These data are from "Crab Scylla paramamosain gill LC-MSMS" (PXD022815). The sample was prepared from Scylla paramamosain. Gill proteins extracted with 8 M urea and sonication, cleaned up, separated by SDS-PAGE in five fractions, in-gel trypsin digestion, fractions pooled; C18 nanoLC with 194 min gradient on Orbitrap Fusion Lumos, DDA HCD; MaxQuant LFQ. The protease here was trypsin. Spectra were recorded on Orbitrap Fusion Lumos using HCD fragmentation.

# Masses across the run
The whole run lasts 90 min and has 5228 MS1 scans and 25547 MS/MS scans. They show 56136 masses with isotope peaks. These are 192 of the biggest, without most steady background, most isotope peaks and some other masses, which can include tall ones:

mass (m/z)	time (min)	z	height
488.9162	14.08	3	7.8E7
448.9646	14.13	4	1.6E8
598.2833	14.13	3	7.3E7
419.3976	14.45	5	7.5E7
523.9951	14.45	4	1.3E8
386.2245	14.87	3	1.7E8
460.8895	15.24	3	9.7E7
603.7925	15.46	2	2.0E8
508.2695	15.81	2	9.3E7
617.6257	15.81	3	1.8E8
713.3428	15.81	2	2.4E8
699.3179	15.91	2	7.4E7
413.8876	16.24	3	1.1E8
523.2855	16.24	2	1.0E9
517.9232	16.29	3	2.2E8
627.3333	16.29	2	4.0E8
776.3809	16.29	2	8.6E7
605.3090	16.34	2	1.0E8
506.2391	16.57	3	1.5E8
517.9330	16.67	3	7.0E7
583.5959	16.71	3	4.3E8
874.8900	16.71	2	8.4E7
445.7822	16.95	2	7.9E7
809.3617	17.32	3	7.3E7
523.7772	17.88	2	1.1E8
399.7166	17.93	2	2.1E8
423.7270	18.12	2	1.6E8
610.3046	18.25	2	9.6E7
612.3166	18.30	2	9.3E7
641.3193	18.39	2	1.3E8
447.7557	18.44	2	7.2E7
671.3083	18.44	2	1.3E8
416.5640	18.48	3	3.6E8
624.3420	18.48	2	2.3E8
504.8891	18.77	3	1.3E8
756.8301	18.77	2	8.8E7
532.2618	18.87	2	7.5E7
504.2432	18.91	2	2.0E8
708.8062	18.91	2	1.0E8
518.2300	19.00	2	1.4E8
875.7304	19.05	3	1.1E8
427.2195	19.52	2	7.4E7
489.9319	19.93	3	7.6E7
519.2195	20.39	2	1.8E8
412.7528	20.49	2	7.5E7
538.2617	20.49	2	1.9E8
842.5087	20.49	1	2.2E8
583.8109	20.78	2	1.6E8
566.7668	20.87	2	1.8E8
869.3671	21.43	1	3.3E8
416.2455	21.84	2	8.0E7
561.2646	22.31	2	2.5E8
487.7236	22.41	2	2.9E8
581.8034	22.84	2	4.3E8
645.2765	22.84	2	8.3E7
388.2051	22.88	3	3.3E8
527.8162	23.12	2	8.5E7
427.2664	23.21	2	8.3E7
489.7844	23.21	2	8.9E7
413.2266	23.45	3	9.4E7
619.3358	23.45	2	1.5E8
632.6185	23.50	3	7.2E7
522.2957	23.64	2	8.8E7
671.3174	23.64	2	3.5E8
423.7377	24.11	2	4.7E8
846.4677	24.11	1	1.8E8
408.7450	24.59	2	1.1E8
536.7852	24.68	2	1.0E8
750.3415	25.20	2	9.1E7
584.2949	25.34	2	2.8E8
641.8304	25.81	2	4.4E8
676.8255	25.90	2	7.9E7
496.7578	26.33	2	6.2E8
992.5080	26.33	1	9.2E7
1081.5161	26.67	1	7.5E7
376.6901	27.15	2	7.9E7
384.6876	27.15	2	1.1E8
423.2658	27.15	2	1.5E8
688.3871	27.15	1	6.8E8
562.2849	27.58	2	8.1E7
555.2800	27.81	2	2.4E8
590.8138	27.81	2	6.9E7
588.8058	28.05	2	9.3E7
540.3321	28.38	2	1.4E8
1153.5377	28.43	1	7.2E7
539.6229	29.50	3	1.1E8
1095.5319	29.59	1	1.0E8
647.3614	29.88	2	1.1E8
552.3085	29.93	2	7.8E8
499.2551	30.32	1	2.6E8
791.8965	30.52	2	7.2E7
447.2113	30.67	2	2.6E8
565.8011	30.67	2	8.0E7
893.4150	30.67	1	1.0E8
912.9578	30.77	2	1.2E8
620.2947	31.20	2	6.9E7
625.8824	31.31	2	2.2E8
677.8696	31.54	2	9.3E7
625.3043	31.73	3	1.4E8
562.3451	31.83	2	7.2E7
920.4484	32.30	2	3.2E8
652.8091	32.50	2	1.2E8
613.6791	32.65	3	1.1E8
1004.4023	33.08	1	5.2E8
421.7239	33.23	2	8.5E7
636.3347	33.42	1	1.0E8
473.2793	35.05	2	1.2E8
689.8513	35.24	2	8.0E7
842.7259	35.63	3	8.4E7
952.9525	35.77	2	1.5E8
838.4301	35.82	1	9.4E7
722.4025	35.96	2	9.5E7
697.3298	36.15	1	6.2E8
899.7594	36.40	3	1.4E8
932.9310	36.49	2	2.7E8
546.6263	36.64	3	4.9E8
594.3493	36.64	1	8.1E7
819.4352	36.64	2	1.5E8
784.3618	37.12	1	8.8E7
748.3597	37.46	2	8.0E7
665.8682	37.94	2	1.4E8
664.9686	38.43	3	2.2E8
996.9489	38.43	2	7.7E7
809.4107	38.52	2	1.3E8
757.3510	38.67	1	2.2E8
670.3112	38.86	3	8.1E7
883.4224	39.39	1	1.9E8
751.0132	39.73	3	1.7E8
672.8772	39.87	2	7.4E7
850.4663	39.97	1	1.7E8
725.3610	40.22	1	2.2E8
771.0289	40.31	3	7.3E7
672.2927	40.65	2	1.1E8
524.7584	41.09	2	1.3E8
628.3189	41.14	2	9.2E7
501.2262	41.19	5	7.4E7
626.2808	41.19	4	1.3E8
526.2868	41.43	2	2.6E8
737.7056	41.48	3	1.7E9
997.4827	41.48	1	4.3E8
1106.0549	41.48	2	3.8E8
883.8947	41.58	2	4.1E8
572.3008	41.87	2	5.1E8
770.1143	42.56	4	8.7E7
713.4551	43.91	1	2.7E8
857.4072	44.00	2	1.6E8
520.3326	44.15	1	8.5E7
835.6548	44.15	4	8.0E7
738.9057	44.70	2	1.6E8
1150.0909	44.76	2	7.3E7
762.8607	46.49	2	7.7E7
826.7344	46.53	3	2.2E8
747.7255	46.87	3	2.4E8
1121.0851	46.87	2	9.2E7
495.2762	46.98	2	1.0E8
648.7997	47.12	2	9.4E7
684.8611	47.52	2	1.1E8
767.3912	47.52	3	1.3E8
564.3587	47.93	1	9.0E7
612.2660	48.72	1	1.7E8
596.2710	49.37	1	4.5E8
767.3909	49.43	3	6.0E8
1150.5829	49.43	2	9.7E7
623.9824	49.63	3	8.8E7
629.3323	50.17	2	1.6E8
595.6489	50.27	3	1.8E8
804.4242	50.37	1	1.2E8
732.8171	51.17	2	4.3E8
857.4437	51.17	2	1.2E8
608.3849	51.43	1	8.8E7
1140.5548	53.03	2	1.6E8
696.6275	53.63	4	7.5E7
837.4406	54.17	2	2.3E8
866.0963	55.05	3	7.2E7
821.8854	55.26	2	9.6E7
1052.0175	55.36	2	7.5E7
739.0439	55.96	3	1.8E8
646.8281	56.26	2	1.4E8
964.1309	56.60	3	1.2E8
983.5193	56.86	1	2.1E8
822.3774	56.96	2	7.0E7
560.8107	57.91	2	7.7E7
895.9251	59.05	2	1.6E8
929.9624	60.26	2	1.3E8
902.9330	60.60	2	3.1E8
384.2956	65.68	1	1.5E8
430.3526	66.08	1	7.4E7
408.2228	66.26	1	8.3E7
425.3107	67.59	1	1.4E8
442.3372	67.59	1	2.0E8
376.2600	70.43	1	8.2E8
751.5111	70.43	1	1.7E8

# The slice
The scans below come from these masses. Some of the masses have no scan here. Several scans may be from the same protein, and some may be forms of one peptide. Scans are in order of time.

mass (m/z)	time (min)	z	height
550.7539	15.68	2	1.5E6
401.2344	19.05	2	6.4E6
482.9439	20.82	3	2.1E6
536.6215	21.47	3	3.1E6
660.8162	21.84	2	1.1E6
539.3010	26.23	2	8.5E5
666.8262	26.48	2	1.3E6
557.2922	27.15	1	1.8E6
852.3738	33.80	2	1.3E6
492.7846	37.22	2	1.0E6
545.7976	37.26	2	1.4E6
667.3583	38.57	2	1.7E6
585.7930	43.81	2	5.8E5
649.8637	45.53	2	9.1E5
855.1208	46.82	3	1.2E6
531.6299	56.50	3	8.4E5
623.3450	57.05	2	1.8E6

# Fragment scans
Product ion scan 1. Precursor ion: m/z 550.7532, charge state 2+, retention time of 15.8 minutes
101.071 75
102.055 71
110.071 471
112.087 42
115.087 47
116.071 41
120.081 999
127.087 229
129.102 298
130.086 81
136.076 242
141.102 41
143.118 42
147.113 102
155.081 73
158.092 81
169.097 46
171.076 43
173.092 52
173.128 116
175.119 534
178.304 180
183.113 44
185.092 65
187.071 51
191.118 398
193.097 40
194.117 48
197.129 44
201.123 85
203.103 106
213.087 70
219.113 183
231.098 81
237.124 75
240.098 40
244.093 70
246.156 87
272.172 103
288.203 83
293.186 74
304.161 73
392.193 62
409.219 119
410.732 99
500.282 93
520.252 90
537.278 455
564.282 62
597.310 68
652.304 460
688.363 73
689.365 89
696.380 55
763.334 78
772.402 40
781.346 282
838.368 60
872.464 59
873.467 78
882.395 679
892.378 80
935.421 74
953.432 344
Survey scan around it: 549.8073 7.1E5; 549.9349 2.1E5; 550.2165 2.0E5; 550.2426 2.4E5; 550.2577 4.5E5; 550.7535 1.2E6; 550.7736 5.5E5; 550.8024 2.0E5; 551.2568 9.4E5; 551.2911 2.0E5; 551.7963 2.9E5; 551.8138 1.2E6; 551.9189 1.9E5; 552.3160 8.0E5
Hits:
* FATEDQYAR 0.99
Assigned peaks:
| m/z | ion |
|---|---|
| 120.081 | immonium F |
| 882.395 | y7 |
| 175.119 | y1 |
| 652.304 | y5 |
| 537.278 | y4 |
| 191.118 | a2 |
| 953.432 | y8 |
| 781.346 | y6 |
| 136.076 | immonium Y |
| 219.113 | b2 |
| 409.219 | y3 |
| 203.103 | int. TE-CO |
| 520.252 | y4-NH3 |
| 246.156 | y2 |
| 158.092 | y1-NH3 |
| 231.098 | int. TE |
| 763.334 | y6-H2O |
| 101.071 | immonium Q |
| 935.421 | y8-H2O |
| 155.081 | int. AT-H2O |
| 102.055 | immonium E |
| 244.093 | int. DQ |
| 213.087 | int. TE-H2O |
| 392.193 | y3-NH3 |
| 173.092 | int. AT |
| 112.087 | immonium R-NH3 |

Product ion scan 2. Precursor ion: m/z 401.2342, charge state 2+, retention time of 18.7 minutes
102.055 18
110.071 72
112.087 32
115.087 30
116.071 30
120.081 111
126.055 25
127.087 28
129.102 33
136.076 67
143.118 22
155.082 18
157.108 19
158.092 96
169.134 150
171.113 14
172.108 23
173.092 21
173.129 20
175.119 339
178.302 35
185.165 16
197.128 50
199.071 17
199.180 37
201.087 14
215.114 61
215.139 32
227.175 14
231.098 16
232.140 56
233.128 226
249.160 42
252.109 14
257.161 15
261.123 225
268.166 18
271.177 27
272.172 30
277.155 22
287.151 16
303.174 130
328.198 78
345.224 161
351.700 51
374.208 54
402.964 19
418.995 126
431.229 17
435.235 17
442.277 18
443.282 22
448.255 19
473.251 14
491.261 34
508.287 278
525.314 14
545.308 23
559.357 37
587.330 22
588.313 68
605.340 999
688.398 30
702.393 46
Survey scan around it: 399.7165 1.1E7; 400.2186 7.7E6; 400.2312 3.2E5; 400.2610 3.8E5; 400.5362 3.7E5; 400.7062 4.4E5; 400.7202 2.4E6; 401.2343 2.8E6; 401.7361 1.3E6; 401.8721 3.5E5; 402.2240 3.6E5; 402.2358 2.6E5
Hits:
* VPPYLGR 0.99
Assigned peaks:
| m/z | ion |
|---|---|
| 605.340 | y5 |
| 175.119 | y1 |
| 508.287 | y4 |
| 233.128 | int. PY-CO |
| 261.123 | int. PY |
| 345.224 | y3 |
| 169.134 | a2 |
| 303.174 | y5++ |
| 158.092 | y1-NH3 |
| 328.198 | y3-NH3 |
| 588.313 | y5-NH3 |
| 136.076 | immonium Y |
| 215.114 | y2-NH3 |
| 232.140 | y2 |
| 374.208 | int. PYL |
| 351.700 | y6++ |
| 197.128 | b2 |
| 702.393 | y6 |
| 249.160 | int. YL-CO |
| 491.261 | y4-NH3 |
| 112.087 | immonium R-NH3 |
| 277.155 | int. YL |
| 143.118 | int. LG-CO |
| 157.108 | y1-H2O |
| 431.229 | int. PYLG |
| 171.113 | int. LG |

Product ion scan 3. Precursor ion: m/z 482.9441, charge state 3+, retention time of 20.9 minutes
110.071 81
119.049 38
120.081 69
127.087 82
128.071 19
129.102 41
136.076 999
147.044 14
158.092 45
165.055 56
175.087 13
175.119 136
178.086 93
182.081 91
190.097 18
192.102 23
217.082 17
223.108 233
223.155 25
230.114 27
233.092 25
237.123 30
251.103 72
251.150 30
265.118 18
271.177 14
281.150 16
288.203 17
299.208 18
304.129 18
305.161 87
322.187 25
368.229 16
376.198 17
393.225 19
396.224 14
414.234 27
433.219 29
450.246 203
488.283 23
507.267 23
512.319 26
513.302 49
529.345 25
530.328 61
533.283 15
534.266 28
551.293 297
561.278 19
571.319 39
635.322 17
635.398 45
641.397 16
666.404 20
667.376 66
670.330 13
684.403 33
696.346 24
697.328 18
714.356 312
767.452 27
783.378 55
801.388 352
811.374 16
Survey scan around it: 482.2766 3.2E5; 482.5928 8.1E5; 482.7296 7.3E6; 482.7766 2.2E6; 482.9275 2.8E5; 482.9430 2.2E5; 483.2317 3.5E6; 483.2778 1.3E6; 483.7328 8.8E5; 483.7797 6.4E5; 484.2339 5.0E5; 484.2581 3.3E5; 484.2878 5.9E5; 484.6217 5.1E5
Hits:
* HLTNTLTHLQLR 0.90
Assigned peaks:
| m/z | ion |
|---|---|
| 175.119 | y1 |
| 110.071 | immonium H |
| 158.092 | y1-NH3 |
| 251.150 | b2 |
| 767.452 | y6 |
| 512.319 | y4-NH3 |
| 223.155 | a2 |
| 529.345 | y4 |
| 666.404 | y5 |
| 288.203 | y2 |
| 271.177 | y2-NH3 |

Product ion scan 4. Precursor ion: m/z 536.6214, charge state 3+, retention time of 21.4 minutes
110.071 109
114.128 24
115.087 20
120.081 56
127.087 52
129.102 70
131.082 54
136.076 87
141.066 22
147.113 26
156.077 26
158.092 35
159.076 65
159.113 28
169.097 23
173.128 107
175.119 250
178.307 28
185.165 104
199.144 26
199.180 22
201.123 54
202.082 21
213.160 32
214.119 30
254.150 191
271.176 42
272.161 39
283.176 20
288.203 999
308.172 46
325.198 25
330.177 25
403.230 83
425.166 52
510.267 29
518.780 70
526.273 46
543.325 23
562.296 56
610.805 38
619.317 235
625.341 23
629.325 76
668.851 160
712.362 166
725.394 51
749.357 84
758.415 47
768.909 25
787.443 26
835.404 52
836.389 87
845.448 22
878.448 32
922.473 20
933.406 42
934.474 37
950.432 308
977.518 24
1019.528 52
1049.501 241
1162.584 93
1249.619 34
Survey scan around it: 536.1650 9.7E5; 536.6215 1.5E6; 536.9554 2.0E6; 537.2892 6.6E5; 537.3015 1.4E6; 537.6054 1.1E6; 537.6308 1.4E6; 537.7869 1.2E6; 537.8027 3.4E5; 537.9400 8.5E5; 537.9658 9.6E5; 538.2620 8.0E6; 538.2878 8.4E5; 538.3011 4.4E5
Hits:
* ASLVNSPARPPDDIR 0.99
Assigned peaks:
| m/z | ion |
|---|---|
| 288.203 | y2 |
| 175.119 | y1 |
| 619.317 | y11++ |
| 254.150 | b3-H2O |
| 712.362 | y6 |
| 668.851 | y12++ |
| 173.128 | int. SL-CO |
| 185.165 | int. LV-CO |
| 403.230 | y3 |
| 518.780 | y9++ |
| 159.076 | b2 |
| 562.296 | y10++ |
| 131.082 | a2 |
| 201.123 | int. SL |
| 425.166 | int. PPDD |
| 1019.528 | y9-NH3 |
| 725.394 | y13++ |
| 271.176 | y2-NH3 |
| 272.161 | b3 |
| 610.805 | y11-NH3++ |
| 158.092 | y1-NH3 |
| 213.160 | int. LV |
| 214.119 | int. VN |
| 510.267 | y9-NH3++ |
| 325.198 | int. PAR |
| 768.909 | y14++ |
| 169.097 | int. PA |
| 141.066 | b2-H2O |
| 202.082 | int. NS |
| 922.473 | y8-NH3 |

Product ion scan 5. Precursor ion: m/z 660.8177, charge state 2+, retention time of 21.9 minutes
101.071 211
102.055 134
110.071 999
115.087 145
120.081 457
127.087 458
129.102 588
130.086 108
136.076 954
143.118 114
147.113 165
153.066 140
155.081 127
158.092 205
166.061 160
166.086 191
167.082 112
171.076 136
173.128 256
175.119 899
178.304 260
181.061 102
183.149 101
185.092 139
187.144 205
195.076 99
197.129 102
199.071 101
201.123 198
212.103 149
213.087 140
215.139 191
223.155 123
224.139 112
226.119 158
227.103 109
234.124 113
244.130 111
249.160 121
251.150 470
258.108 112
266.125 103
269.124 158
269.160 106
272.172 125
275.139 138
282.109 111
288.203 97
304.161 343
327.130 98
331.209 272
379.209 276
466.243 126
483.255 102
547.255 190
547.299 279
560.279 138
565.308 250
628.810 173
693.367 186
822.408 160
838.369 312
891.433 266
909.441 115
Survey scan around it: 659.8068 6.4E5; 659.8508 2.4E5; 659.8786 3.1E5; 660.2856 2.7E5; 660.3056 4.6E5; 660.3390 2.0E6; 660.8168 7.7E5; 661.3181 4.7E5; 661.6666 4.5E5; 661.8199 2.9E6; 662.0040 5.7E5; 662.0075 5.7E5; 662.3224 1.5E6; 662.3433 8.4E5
Hits:
* IHQSVQESM(ox)VF 0.99
Assigned peaks:
| m/z | ion |
|---|---|
| 110.071 | immonium H |
| 251.150 | b2 |
| 120.081 | immonium F |
| 838.369 | y7-NH3 |
| 547.299 | b5-H2O |
| 379.209 | b3 |
| 891.433 | b8-H2O |
| 565.308 | b5 |
| 101.071 | immonium Q |
| 166.086 | y1 |
| 693.367 | b6 |
| 822.408 | b7 |
| 102.055 | immonium E |
| 466.243 | b4 |
| 223.155 | a2 |
| 909.441 | b8 |

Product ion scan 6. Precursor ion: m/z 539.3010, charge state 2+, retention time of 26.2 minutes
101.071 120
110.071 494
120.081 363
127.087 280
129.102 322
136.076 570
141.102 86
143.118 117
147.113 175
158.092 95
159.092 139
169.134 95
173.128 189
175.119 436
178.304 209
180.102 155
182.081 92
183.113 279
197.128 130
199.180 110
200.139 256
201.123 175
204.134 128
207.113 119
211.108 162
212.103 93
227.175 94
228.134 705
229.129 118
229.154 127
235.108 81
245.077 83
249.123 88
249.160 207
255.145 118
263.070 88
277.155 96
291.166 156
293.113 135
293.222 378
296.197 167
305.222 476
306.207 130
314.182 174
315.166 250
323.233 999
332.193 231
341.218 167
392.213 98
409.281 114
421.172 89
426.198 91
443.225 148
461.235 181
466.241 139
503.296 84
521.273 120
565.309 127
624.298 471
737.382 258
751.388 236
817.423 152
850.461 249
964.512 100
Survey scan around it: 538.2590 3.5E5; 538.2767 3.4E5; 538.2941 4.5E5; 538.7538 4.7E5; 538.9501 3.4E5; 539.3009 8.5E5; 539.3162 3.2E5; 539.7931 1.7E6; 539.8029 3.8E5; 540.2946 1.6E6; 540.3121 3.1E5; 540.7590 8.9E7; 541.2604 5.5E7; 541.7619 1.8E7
Hits:
* INLIYEQGK 0.99
Assigned peaks:
| m/z | ion |
|---|---|
| 228.134 | b2 |
| 136.076 | immonium Y |
| 624.298 | y5 |
| 129.102 | y1-H2O |
| 737.382 | y6 |
| 200.139 | a2 |
| 315.166 | y3-NH3 |
| 850.461 | y7 |
| 332.193 | y3 |
| 461.235 | y4 |
| 147.113 | y1 |
| 314.182 | y3-H2O |
| 341.218 | b3 |
| 211.108 | b2-NH3 |
| 443.225 | y4-H2O |
| 204.134 | y2 |
| 101.071 | immonium Q |
| 964.512 | y8 |
| 421.172 | int. YEQ |

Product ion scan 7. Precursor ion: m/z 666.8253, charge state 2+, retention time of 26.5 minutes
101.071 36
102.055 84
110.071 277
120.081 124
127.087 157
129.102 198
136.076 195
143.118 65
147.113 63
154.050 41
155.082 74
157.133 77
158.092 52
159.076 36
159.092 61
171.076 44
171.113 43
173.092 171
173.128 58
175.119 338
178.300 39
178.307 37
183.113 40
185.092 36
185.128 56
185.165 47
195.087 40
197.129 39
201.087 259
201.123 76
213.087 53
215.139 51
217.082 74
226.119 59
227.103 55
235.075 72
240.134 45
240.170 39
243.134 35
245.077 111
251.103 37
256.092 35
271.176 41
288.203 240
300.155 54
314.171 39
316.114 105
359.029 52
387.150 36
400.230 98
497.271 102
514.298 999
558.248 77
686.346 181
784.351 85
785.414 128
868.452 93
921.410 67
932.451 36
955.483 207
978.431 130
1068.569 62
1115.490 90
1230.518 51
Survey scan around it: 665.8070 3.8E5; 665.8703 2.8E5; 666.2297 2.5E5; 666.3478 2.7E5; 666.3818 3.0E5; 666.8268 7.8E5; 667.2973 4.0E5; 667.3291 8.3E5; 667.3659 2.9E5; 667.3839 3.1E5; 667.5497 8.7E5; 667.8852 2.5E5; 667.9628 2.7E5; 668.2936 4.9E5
Hits:
* AELSM(ox)VGDPELR 0.99
Assigned peaks:
| m/z | ion |
|---|---|
| 514.298 | y4 |
| 175.119 | y1 |
| 201.087 | b2 |
| 288.203 | y2 |
| 955.483 | y9-CH4SO |
| 686.346 | y6 |
| 173.092 | a2 |
| 785.414 | y7 |
| 497.271 | y4-NH3 |
| 868.452 | y8-CH4SO |
| 102.055 | immonium E |
| 1068.569 | y10-CH4SO |
| 158.092 | y1-NH3 |
| 271.176 | y2-NH3 |
| 314.171 | b3 |
| 932.451 | y8 |

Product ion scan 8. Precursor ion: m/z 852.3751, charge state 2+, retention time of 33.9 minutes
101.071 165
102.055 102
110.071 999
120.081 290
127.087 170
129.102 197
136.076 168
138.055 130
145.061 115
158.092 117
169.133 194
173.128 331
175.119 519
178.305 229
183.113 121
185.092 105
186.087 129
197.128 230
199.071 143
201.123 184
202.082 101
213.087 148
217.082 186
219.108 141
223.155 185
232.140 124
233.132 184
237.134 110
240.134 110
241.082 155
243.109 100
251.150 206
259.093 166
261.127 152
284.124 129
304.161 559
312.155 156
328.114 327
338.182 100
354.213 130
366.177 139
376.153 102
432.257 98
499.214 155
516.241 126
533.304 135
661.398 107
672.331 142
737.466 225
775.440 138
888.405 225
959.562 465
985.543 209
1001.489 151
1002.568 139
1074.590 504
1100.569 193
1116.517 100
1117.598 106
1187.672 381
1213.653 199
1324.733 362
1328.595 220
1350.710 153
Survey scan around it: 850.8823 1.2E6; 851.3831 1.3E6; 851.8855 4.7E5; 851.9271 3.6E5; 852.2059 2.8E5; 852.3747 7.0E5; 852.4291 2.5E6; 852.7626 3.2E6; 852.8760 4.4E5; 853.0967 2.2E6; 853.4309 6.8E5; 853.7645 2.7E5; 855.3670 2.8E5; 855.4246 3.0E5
Hits:
* M(ox)LDPDDISEGVPDER 0.99
Assigned peaks:
| m/z | ion |
|---|---|
| 304.161 | y2 |
| 175.119 | y1 |
| 328.114 | int. DPD |
| 197.128 | b2-CH4SO |
| 888.405 | y8 |
| 1328.595 | y12 |
| 233.132 | a2 |
| 312.155 | b3-CH4SO |
| 499.214 | y4-NH3 |
| 261.127 | b2 |
| 1001.489 | y9 |
| 672.331 | y6 |
| 516.241 | y4 |
| 158.092 | y1-NH3 |
| 376.153 | b3 |
| 102.055 | immonium E |
| 1116.517 | y10 |

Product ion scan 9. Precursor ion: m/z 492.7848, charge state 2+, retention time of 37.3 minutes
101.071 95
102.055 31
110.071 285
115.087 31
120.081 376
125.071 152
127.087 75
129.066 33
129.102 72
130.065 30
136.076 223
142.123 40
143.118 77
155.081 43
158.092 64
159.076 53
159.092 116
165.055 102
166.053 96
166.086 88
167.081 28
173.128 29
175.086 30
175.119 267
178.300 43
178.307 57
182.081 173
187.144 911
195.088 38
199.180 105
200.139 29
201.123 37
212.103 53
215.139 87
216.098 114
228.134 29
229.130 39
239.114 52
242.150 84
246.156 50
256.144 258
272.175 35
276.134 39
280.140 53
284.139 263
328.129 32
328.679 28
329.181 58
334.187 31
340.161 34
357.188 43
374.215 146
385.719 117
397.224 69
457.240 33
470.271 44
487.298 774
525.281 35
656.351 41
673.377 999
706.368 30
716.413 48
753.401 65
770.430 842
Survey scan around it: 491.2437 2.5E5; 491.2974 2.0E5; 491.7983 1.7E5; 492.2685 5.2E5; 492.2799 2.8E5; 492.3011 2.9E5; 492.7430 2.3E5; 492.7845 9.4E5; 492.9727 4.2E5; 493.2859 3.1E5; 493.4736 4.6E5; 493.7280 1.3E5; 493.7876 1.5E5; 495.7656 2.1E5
Hits:
* TLPWLQAR 0.99
Assigned peaks:
| m/z | ion |
|---|---|
| 673.377 | y5 |
| 187.144 | a2 |
| 770.430 | y6 |
| 487.298 | y4 |
| 175.119 | y1 |
| 284.139 | int. PW |
| 256.144 | int. PW-CO |
| 374.215 | y3 |
| 385.719 | y6++ |
| 159.092 | immonium W |
| 101.071 | immonium Q |
| 215.139 | b2 |
| 242.150 | int. LQ |
| 397.224 | int. LPW |
| 753.401 | y6-NH3 |
| 158.092 | y1-NH3 |
| 246.156 | y2 |
| 470.271 | y4-NH3 |
| 357.188 | y3-NH3 |
| 656.351 | y5-NH3 |
| 229.130 | y2-NH3 |
| 525.281 | int. PWLQ |
| 328.679 | y5-NH3++ |

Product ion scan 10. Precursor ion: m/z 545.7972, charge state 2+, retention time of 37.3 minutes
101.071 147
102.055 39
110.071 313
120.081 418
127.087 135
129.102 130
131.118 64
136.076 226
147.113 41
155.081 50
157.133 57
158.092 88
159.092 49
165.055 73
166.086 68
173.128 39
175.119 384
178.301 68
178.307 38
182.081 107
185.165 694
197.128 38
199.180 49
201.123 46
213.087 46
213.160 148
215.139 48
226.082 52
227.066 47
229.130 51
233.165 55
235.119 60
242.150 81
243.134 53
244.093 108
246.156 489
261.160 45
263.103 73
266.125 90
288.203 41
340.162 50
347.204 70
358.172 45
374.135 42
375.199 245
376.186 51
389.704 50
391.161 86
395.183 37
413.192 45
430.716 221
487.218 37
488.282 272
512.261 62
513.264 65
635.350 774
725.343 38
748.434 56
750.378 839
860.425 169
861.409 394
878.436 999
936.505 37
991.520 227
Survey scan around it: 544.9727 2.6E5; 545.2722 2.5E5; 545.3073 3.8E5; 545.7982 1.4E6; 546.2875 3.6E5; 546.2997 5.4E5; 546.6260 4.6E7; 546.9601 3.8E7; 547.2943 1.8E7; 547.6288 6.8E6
Hits:
* VLQDFLEAR 0.99
Assigned peaks:
| m/z | ion |
|---|---|
| 878.436 | y7 |
| 750.378 | y6 |
| 635.350 | y5 |
| 185.165 | a2 |
| 246.156 | y2 |
| 120.081 | immonium F |
| 861.409 | y7-NH3 |
| 175.119 | y1 |
| 488.282 | y4 |
| 375.199 | y3 |
| 991.520 | y8 |
| 430.716 | y7-H2O++ |
| 860.425 | y7-H2O |
| 213.160 | b2 |
| 101.071 | immonium Q |
| 244.093 | int. QD |
| 158.092 | y1-NH3 |
| 391.161 | int. QDF |
| 242.150 | int. LQ |
| 263.103 | int. DF |
| 233.165 | int. FL-CO |
| 243.134 | int. LE |
| 229.130 | y2-NH3 |
| 376.186 | int. DFL |
| 215.139 | int. LE-CO |
| 261.160 | int. FL |
| 358.172 | y3-NH3 |
| 102.055 | immonium E |

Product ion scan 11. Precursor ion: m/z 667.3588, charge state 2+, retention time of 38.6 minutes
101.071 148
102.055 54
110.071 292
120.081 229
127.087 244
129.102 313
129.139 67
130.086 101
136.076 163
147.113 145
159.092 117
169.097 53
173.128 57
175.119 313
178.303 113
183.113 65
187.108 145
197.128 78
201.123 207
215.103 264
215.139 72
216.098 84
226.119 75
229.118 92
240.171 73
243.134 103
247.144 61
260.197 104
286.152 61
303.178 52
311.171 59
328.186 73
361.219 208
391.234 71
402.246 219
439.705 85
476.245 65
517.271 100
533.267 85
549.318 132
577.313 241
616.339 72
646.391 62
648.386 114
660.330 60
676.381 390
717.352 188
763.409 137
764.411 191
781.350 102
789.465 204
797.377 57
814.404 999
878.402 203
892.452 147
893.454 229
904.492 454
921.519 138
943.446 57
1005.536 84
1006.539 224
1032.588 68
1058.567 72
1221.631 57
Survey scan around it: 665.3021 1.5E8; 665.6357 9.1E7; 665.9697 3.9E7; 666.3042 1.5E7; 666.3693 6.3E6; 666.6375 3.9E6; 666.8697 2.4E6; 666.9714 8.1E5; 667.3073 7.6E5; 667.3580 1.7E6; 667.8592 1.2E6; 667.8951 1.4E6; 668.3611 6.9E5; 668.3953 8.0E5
Hits:
* LSQLEFVDVQR 0.99
Assigned peaks:
| m/z | ion |
|---|---|
| 175.119 | y1 |
| 120.081 | immonium F |
| 402.246 | y3 |
| 201.123 | b2 |
| 101.071 | immonium Q |
| 892.452 | y7 |
| 763.409 | y6 |
| 517.271 | y4 |
| 1005.536 | y8 |
| 616.339 | y5 |
| 183.113 | b2-H2O |
| 286.152 | y2-NH3 |
| 311.171 | b3-H2O |
| 173.128 | a2 |
| 102.055 | immonium E |
| 303.178 | y2 |

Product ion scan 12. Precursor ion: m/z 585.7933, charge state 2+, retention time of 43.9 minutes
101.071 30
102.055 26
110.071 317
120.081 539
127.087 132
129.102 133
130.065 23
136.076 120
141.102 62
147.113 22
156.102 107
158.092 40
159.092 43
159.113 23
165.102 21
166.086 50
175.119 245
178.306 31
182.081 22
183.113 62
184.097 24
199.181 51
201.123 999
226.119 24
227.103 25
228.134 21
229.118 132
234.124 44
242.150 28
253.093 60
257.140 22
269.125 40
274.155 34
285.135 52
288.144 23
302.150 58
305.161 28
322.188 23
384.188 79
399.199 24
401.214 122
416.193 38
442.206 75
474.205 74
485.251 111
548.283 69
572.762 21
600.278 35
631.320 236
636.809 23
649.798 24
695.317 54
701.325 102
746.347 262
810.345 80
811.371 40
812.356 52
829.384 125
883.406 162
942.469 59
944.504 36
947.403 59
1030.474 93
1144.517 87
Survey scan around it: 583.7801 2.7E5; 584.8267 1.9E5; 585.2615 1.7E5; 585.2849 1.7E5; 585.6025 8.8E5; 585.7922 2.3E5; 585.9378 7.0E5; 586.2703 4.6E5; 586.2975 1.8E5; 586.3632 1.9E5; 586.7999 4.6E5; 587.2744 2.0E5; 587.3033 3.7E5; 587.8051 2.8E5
Hits:
* DLIQTDYFR 0.99
Assigned peaks:
| m/z | ion |
|---|---|
| 201.123 | a2 |
| 120.081 | immonium F |
| 175.119 | y1 |
| 229.118 | b2 |
| 829.384 | y6 |
| 136.076 | immonium Y |
| 485.251 | y3 |
| 701.325 | y5 |
| 942.469 | y7 |
| 812.356 | y6-NH3 |
| 158.092 | y1-NH3 |
| 811.371 | y6-H2O |
| 600.278 | y4 |
| 101.071 | immonium Q |
| 305.161 | y2-NH3 |
| 242.150 | int. IQ |
| 322.188 | y2 |

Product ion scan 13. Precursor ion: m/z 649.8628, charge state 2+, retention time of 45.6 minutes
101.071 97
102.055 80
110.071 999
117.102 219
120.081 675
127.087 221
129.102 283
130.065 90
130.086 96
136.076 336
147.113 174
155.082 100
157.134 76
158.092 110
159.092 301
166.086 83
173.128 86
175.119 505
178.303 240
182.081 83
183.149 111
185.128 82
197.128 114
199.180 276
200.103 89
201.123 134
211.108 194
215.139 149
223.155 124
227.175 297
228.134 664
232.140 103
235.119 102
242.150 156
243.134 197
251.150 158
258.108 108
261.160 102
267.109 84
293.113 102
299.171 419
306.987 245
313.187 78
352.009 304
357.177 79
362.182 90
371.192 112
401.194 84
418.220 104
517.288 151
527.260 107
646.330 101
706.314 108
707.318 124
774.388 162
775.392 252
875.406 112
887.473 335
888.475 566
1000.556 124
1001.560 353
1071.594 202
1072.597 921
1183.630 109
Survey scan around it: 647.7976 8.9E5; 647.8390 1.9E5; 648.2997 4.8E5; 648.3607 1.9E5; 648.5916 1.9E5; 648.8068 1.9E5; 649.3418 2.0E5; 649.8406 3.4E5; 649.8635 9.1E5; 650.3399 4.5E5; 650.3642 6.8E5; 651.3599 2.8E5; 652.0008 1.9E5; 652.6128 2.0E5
Hits:
* VQAILQEVWGR 0.99
Assigned peaks:
| m/z | ion |
|---|---|
| 228.134 | b2 |
| 175.119 | y1 |
| 299.171 | b3 |
| 887.473 | y7 |
| 159.092 | immonium W |
| 1071.594 | y9 |
| 211.108 | b2-NH3 |
| 774.388 | y6 |
| 517.288 | y4 |
| 1000.556 | y8 |
| 371.192 | int. LQE |
| 158.092 | y1-NH3 |
| 418.220 | y3 |
| 232.140 | y2 |
| 646.330 | y5 |
| 101.071 | immonium Q |
| 401.194 | y3-NH3 |
| 102.055 | immonium E |
| 357.177 | int. QEV |
| 313.187 | int. QAI |

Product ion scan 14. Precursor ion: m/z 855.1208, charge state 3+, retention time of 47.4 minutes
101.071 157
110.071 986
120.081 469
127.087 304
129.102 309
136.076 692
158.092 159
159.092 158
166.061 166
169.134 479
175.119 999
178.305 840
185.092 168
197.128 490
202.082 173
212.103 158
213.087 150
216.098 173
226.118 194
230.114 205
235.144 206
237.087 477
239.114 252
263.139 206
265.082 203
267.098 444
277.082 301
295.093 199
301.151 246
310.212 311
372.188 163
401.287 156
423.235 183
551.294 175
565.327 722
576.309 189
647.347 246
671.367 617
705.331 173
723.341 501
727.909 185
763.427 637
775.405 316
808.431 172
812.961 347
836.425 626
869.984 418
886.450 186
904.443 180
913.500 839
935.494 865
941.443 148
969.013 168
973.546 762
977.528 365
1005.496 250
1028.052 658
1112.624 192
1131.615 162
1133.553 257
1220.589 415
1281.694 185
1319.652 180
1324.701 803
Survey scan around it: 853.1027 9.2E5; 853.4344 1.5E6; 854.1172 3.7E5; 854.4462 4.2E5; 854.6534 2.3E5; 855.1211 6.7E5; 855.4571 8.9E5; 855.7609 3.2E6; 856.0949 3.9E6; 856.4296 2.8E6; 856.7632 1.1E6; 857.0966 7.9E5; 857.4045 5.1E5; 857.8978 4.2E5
Hits:
* HTALQGDLVPVLVSGATEQATTAQR 0.99
Assigned peaks:
| m/z | ion |
|---|---|
| 175.119 | y1 |
| 110.071 | immonium H |
| 935.494 | b9 |
| 836.425 | b8 |
| 723.341 | b7 |
| 1220.589 | y12 |
| 775.405 | y7 |
| 310.212 | int. LVP |
| 1133.553 | y11 |
| 239.114 | b2 |
| 1005.496 | y9 |
| 647.347 | y6 |
| 301.151 | int. QAT |
| 230.114 | int. GAT |
| 576.309 | y5 |
| 423.235 | b4 |
| 904.443 | y8 |
| 1319.652 | y13 |
| 551.294 | b5 |
| 705.331 | b7-H2O |
| 216.098 | int. SGA |
| 808.431 | a8 |
| 1131.615 | b11 |
| 158.092 | y1-NH3 |
| 212.103 | int. GAT-H2O |
| 101.071 | immonium Q |

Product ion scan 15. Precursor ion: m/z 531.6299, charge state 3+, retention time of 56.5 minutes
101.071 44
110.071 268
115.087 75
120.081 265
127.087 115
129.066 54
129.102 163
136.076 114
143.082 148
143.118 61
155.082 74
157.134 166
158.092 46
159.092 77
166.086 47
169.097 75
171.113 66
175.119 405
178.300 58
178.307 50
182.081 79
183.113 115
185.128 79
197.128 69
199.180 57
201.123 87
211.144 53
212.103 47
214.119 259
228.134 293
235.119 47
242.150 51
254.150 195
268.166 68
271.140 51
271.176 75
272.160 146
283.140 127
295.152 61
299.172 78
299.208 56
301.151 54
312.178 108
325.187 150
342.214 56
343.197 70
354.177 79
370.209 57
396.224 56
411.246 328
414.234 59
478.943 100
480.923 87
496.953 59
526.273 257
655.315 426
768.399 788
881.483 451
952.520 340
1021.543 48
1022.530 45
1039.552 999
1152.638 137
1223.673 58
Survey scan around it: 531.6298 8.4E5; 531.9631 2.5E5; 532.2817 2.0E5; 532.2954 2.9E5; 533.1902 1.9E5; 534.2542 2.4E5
Hits:
* AGVAAAISAILEDVHR 0.99
Assigned peaks:
| m/z | ion |
|---|---|
| 1039.552 | y9 |
| 768.399 | y6 |
| 881.483 | y7 |
| 655.315 | y5 |
| 175.119 | y1 |
| 952.520 | y8 |
| 411.246 | y3 |
| 228.134 | b3 |
| 110.071 | immonium H |
| 214.119 | int. AAA |
| 526.273 | y4 |
| 254.150 | int. AIS-H2O |
| 157.134 | int. AI-CO |
| 143.082 | int. AA |
| 272.160 | int. AIS |
| 1152.638 | y10 |
| 183.113 | int. IS-H2O |
| 312.178 | y2 |
| 201.123 | int. IS |
| 185.128 | int. AI |
| 299.172 | b4 |
| 115.087 | int. AA-CO |
| 271.176 | a4 |
| 343.197 | int. AAIS |
| 171.113 | int. VA |
| 295.152 | y2-NH3 |
| 143.118 | int. VA-CO |
| 1223.673 | y11 |
| 370.209 | b5 |
| 342.214 | a5 |
| 129.066 | b2 |
| 242.150 | int. VAA |
| 1021.543 | y9-H2O |
| 158.092 | y1-NH3 |
| 1022.530 | y9-NH3 |
| 101.071 | a2 |

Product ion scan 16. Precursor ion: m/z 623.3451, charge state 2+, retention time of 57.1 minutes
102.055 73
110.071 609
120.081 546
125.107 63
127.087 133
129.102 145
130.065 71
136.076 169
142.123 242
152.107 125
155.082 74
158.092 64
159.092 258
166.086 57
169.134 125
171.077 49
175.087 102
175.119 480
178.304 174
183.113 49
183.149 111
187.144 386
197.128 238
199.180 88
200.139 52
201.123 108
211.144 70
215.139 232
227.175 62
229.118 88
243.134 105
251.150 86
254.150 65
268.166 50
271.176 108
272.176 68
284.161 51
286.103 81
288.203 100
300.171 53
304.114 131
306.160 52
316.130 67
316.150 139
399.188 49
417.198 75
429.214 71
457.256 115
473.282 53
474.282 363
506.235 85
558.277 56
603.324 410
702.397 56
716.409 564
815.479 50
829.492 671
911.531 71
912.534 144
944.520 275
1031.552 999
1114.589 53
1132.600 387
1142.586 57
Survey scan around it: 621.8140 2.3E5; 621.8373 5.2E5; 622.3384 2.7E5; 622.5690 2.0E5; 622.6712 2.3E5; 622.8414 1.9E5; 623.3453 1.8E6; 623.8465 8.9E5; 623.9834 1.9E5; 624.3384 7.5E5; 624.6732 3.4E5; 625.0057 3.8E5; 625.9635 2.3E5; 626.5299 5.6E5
Hits:
* LTSDLLEWIR 0.99
Assigned peaks:
| m/z | ion |
|---|---|
| 1031.552 | y8 |
| 829.492 | y6 |
| 716.409 | y5 |
| 175.119 | y1 |
| 603.324 | y4 |
| 1132.600 | y9 |
| 187.144 | a2 |
| 474.282 | y3 |
| 944.520 | y7 |
| 159.092 | immonium W |
| 197.128 | b2-H2O |
| 215.139 | b2 |
| 316.150 | int. SDL |
| 304.114 | int. TSD |
| 457.256 | y3-NH3 |
| 201.123 | int. DL-CO |
| 271.176 | y2-NH3 |
| 243.134 | int. LE |
| 288.203 | y2 |
| 229.118 | int. DL |
| 199.180 | int. LL-CO |
| 286.103 | int. TSD-H2O |
| 417.198 | b4 |
| 102.055 | immonium E |
| 429.214 | int. LEW |
| 272.176 | int. WI-CO |
| 316.130 | int. EW |
| 158.092 | y1-NH3 |
| 227.175 | int. LL |
| 1114.589 | y9-H2O |
| 300.171 | int. WI |
| 284.161 | b3-H2O |
| 399.188 | b4-H2O |

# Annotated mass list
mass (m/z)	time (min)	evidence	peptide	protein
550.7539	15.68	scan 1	FATEDQYAR	PH domain-containing protein (A0AAW0TPD5)
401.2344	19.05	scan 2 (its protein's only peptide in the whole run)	VPPYLGR	Crustin antimicrobial peptide (B4XW91) (rests on one peptide)
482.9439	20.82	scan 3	HLTNTLTHLQLR	Vacuolar protein sorting-associated protein 35 (A0AAW0UX52)
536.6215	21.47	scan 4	ASLVNSPARPPDDIR	PH domain-containing protein (A0AAW0TPD5)
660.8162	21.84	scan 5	IHQSVQESM(ox)VF	F-actin cross-linking protein (A0AAW0TKR8)
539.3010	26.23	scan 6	INLIYEQGK	PH domain-containing protein (A0AAW0TPD5)
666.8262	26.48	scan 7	AELSM(ox)VGDPELR	Bifunctional glutamate/proline--tRNA ligase (A0AAW0UY44)
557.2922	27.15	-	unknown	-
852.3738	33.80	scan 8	M(ox)LDPDDISEGVPDER	F-actin cross-linking protein (A0AAW0TKR8)
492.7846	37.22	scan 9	TLPWLQAR	F-actin cross-linking protein (A0AAW0TKR8)
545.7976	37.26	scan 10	VLQDFLEAR	Uncharacterized protein (A0AAW0SS50)
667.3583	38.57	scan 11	LSQLEFVDVQR	Vacuolar protein sorting-associated protein 35 (A0AAW0UX52)
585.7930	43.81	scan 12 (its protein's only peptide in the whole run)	DLIQTDYFR	Glycerol-3-phosphate dehydrogenase [NAD(+)] (A0AAW0UTR6) (rests on one peptide)
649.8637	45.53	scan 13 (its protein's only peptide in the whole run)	VQAILQEVWGR	Hypoxia up-regulated protein 1 (A0AAW0SVQ2) (rests on one peptide)
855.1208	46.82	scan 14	HTALQGDLVPVLVSGATEQATTAQR	Bifunctional glutamate/proline--tRNA ligase (A0AAW0UY44)
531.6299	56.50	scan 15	AGVAAAISAILEDVHR	Bifunctional glutamate/proline--tRNA ligase (A0AAW0UY44)
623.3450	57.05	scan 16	LTSDLLEWIR	F-actin cross-linking protein (A0AAW0TKR8)

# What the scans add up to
- Scans 1, 4 and 6: 3 peptides of PH domain-containing protein (O3P69_008858, A0AAW0TPD5). These scans cover residues 239-253, 311-319 and 476-484 of its 704 residues.
- Scans 3 and 11: 2 peptides of Vacuolar protein sorting-associated protein 35 (O3P69_007754, A0AAW0UX52). These scans cover residues 228-238 and 770-781 of its 787 residues.
- Scans 5, 8, 9 and 16: 4 peptides of F-actin cross-linking protein (O3P69_020108, A0AAW0TKR8). These scans cover residues 219-233, 279-288, 290-297 and 689-699 of its 890 residues.
- Scans 7, 14 and 15: 3 peptides of Bifunctional glutamate/proline--tRNA ligase (O3P69_007683, A0AAW0UY44). These scans cover residues 511-535, 653-664 and 1486-1501 of its 1604 residues.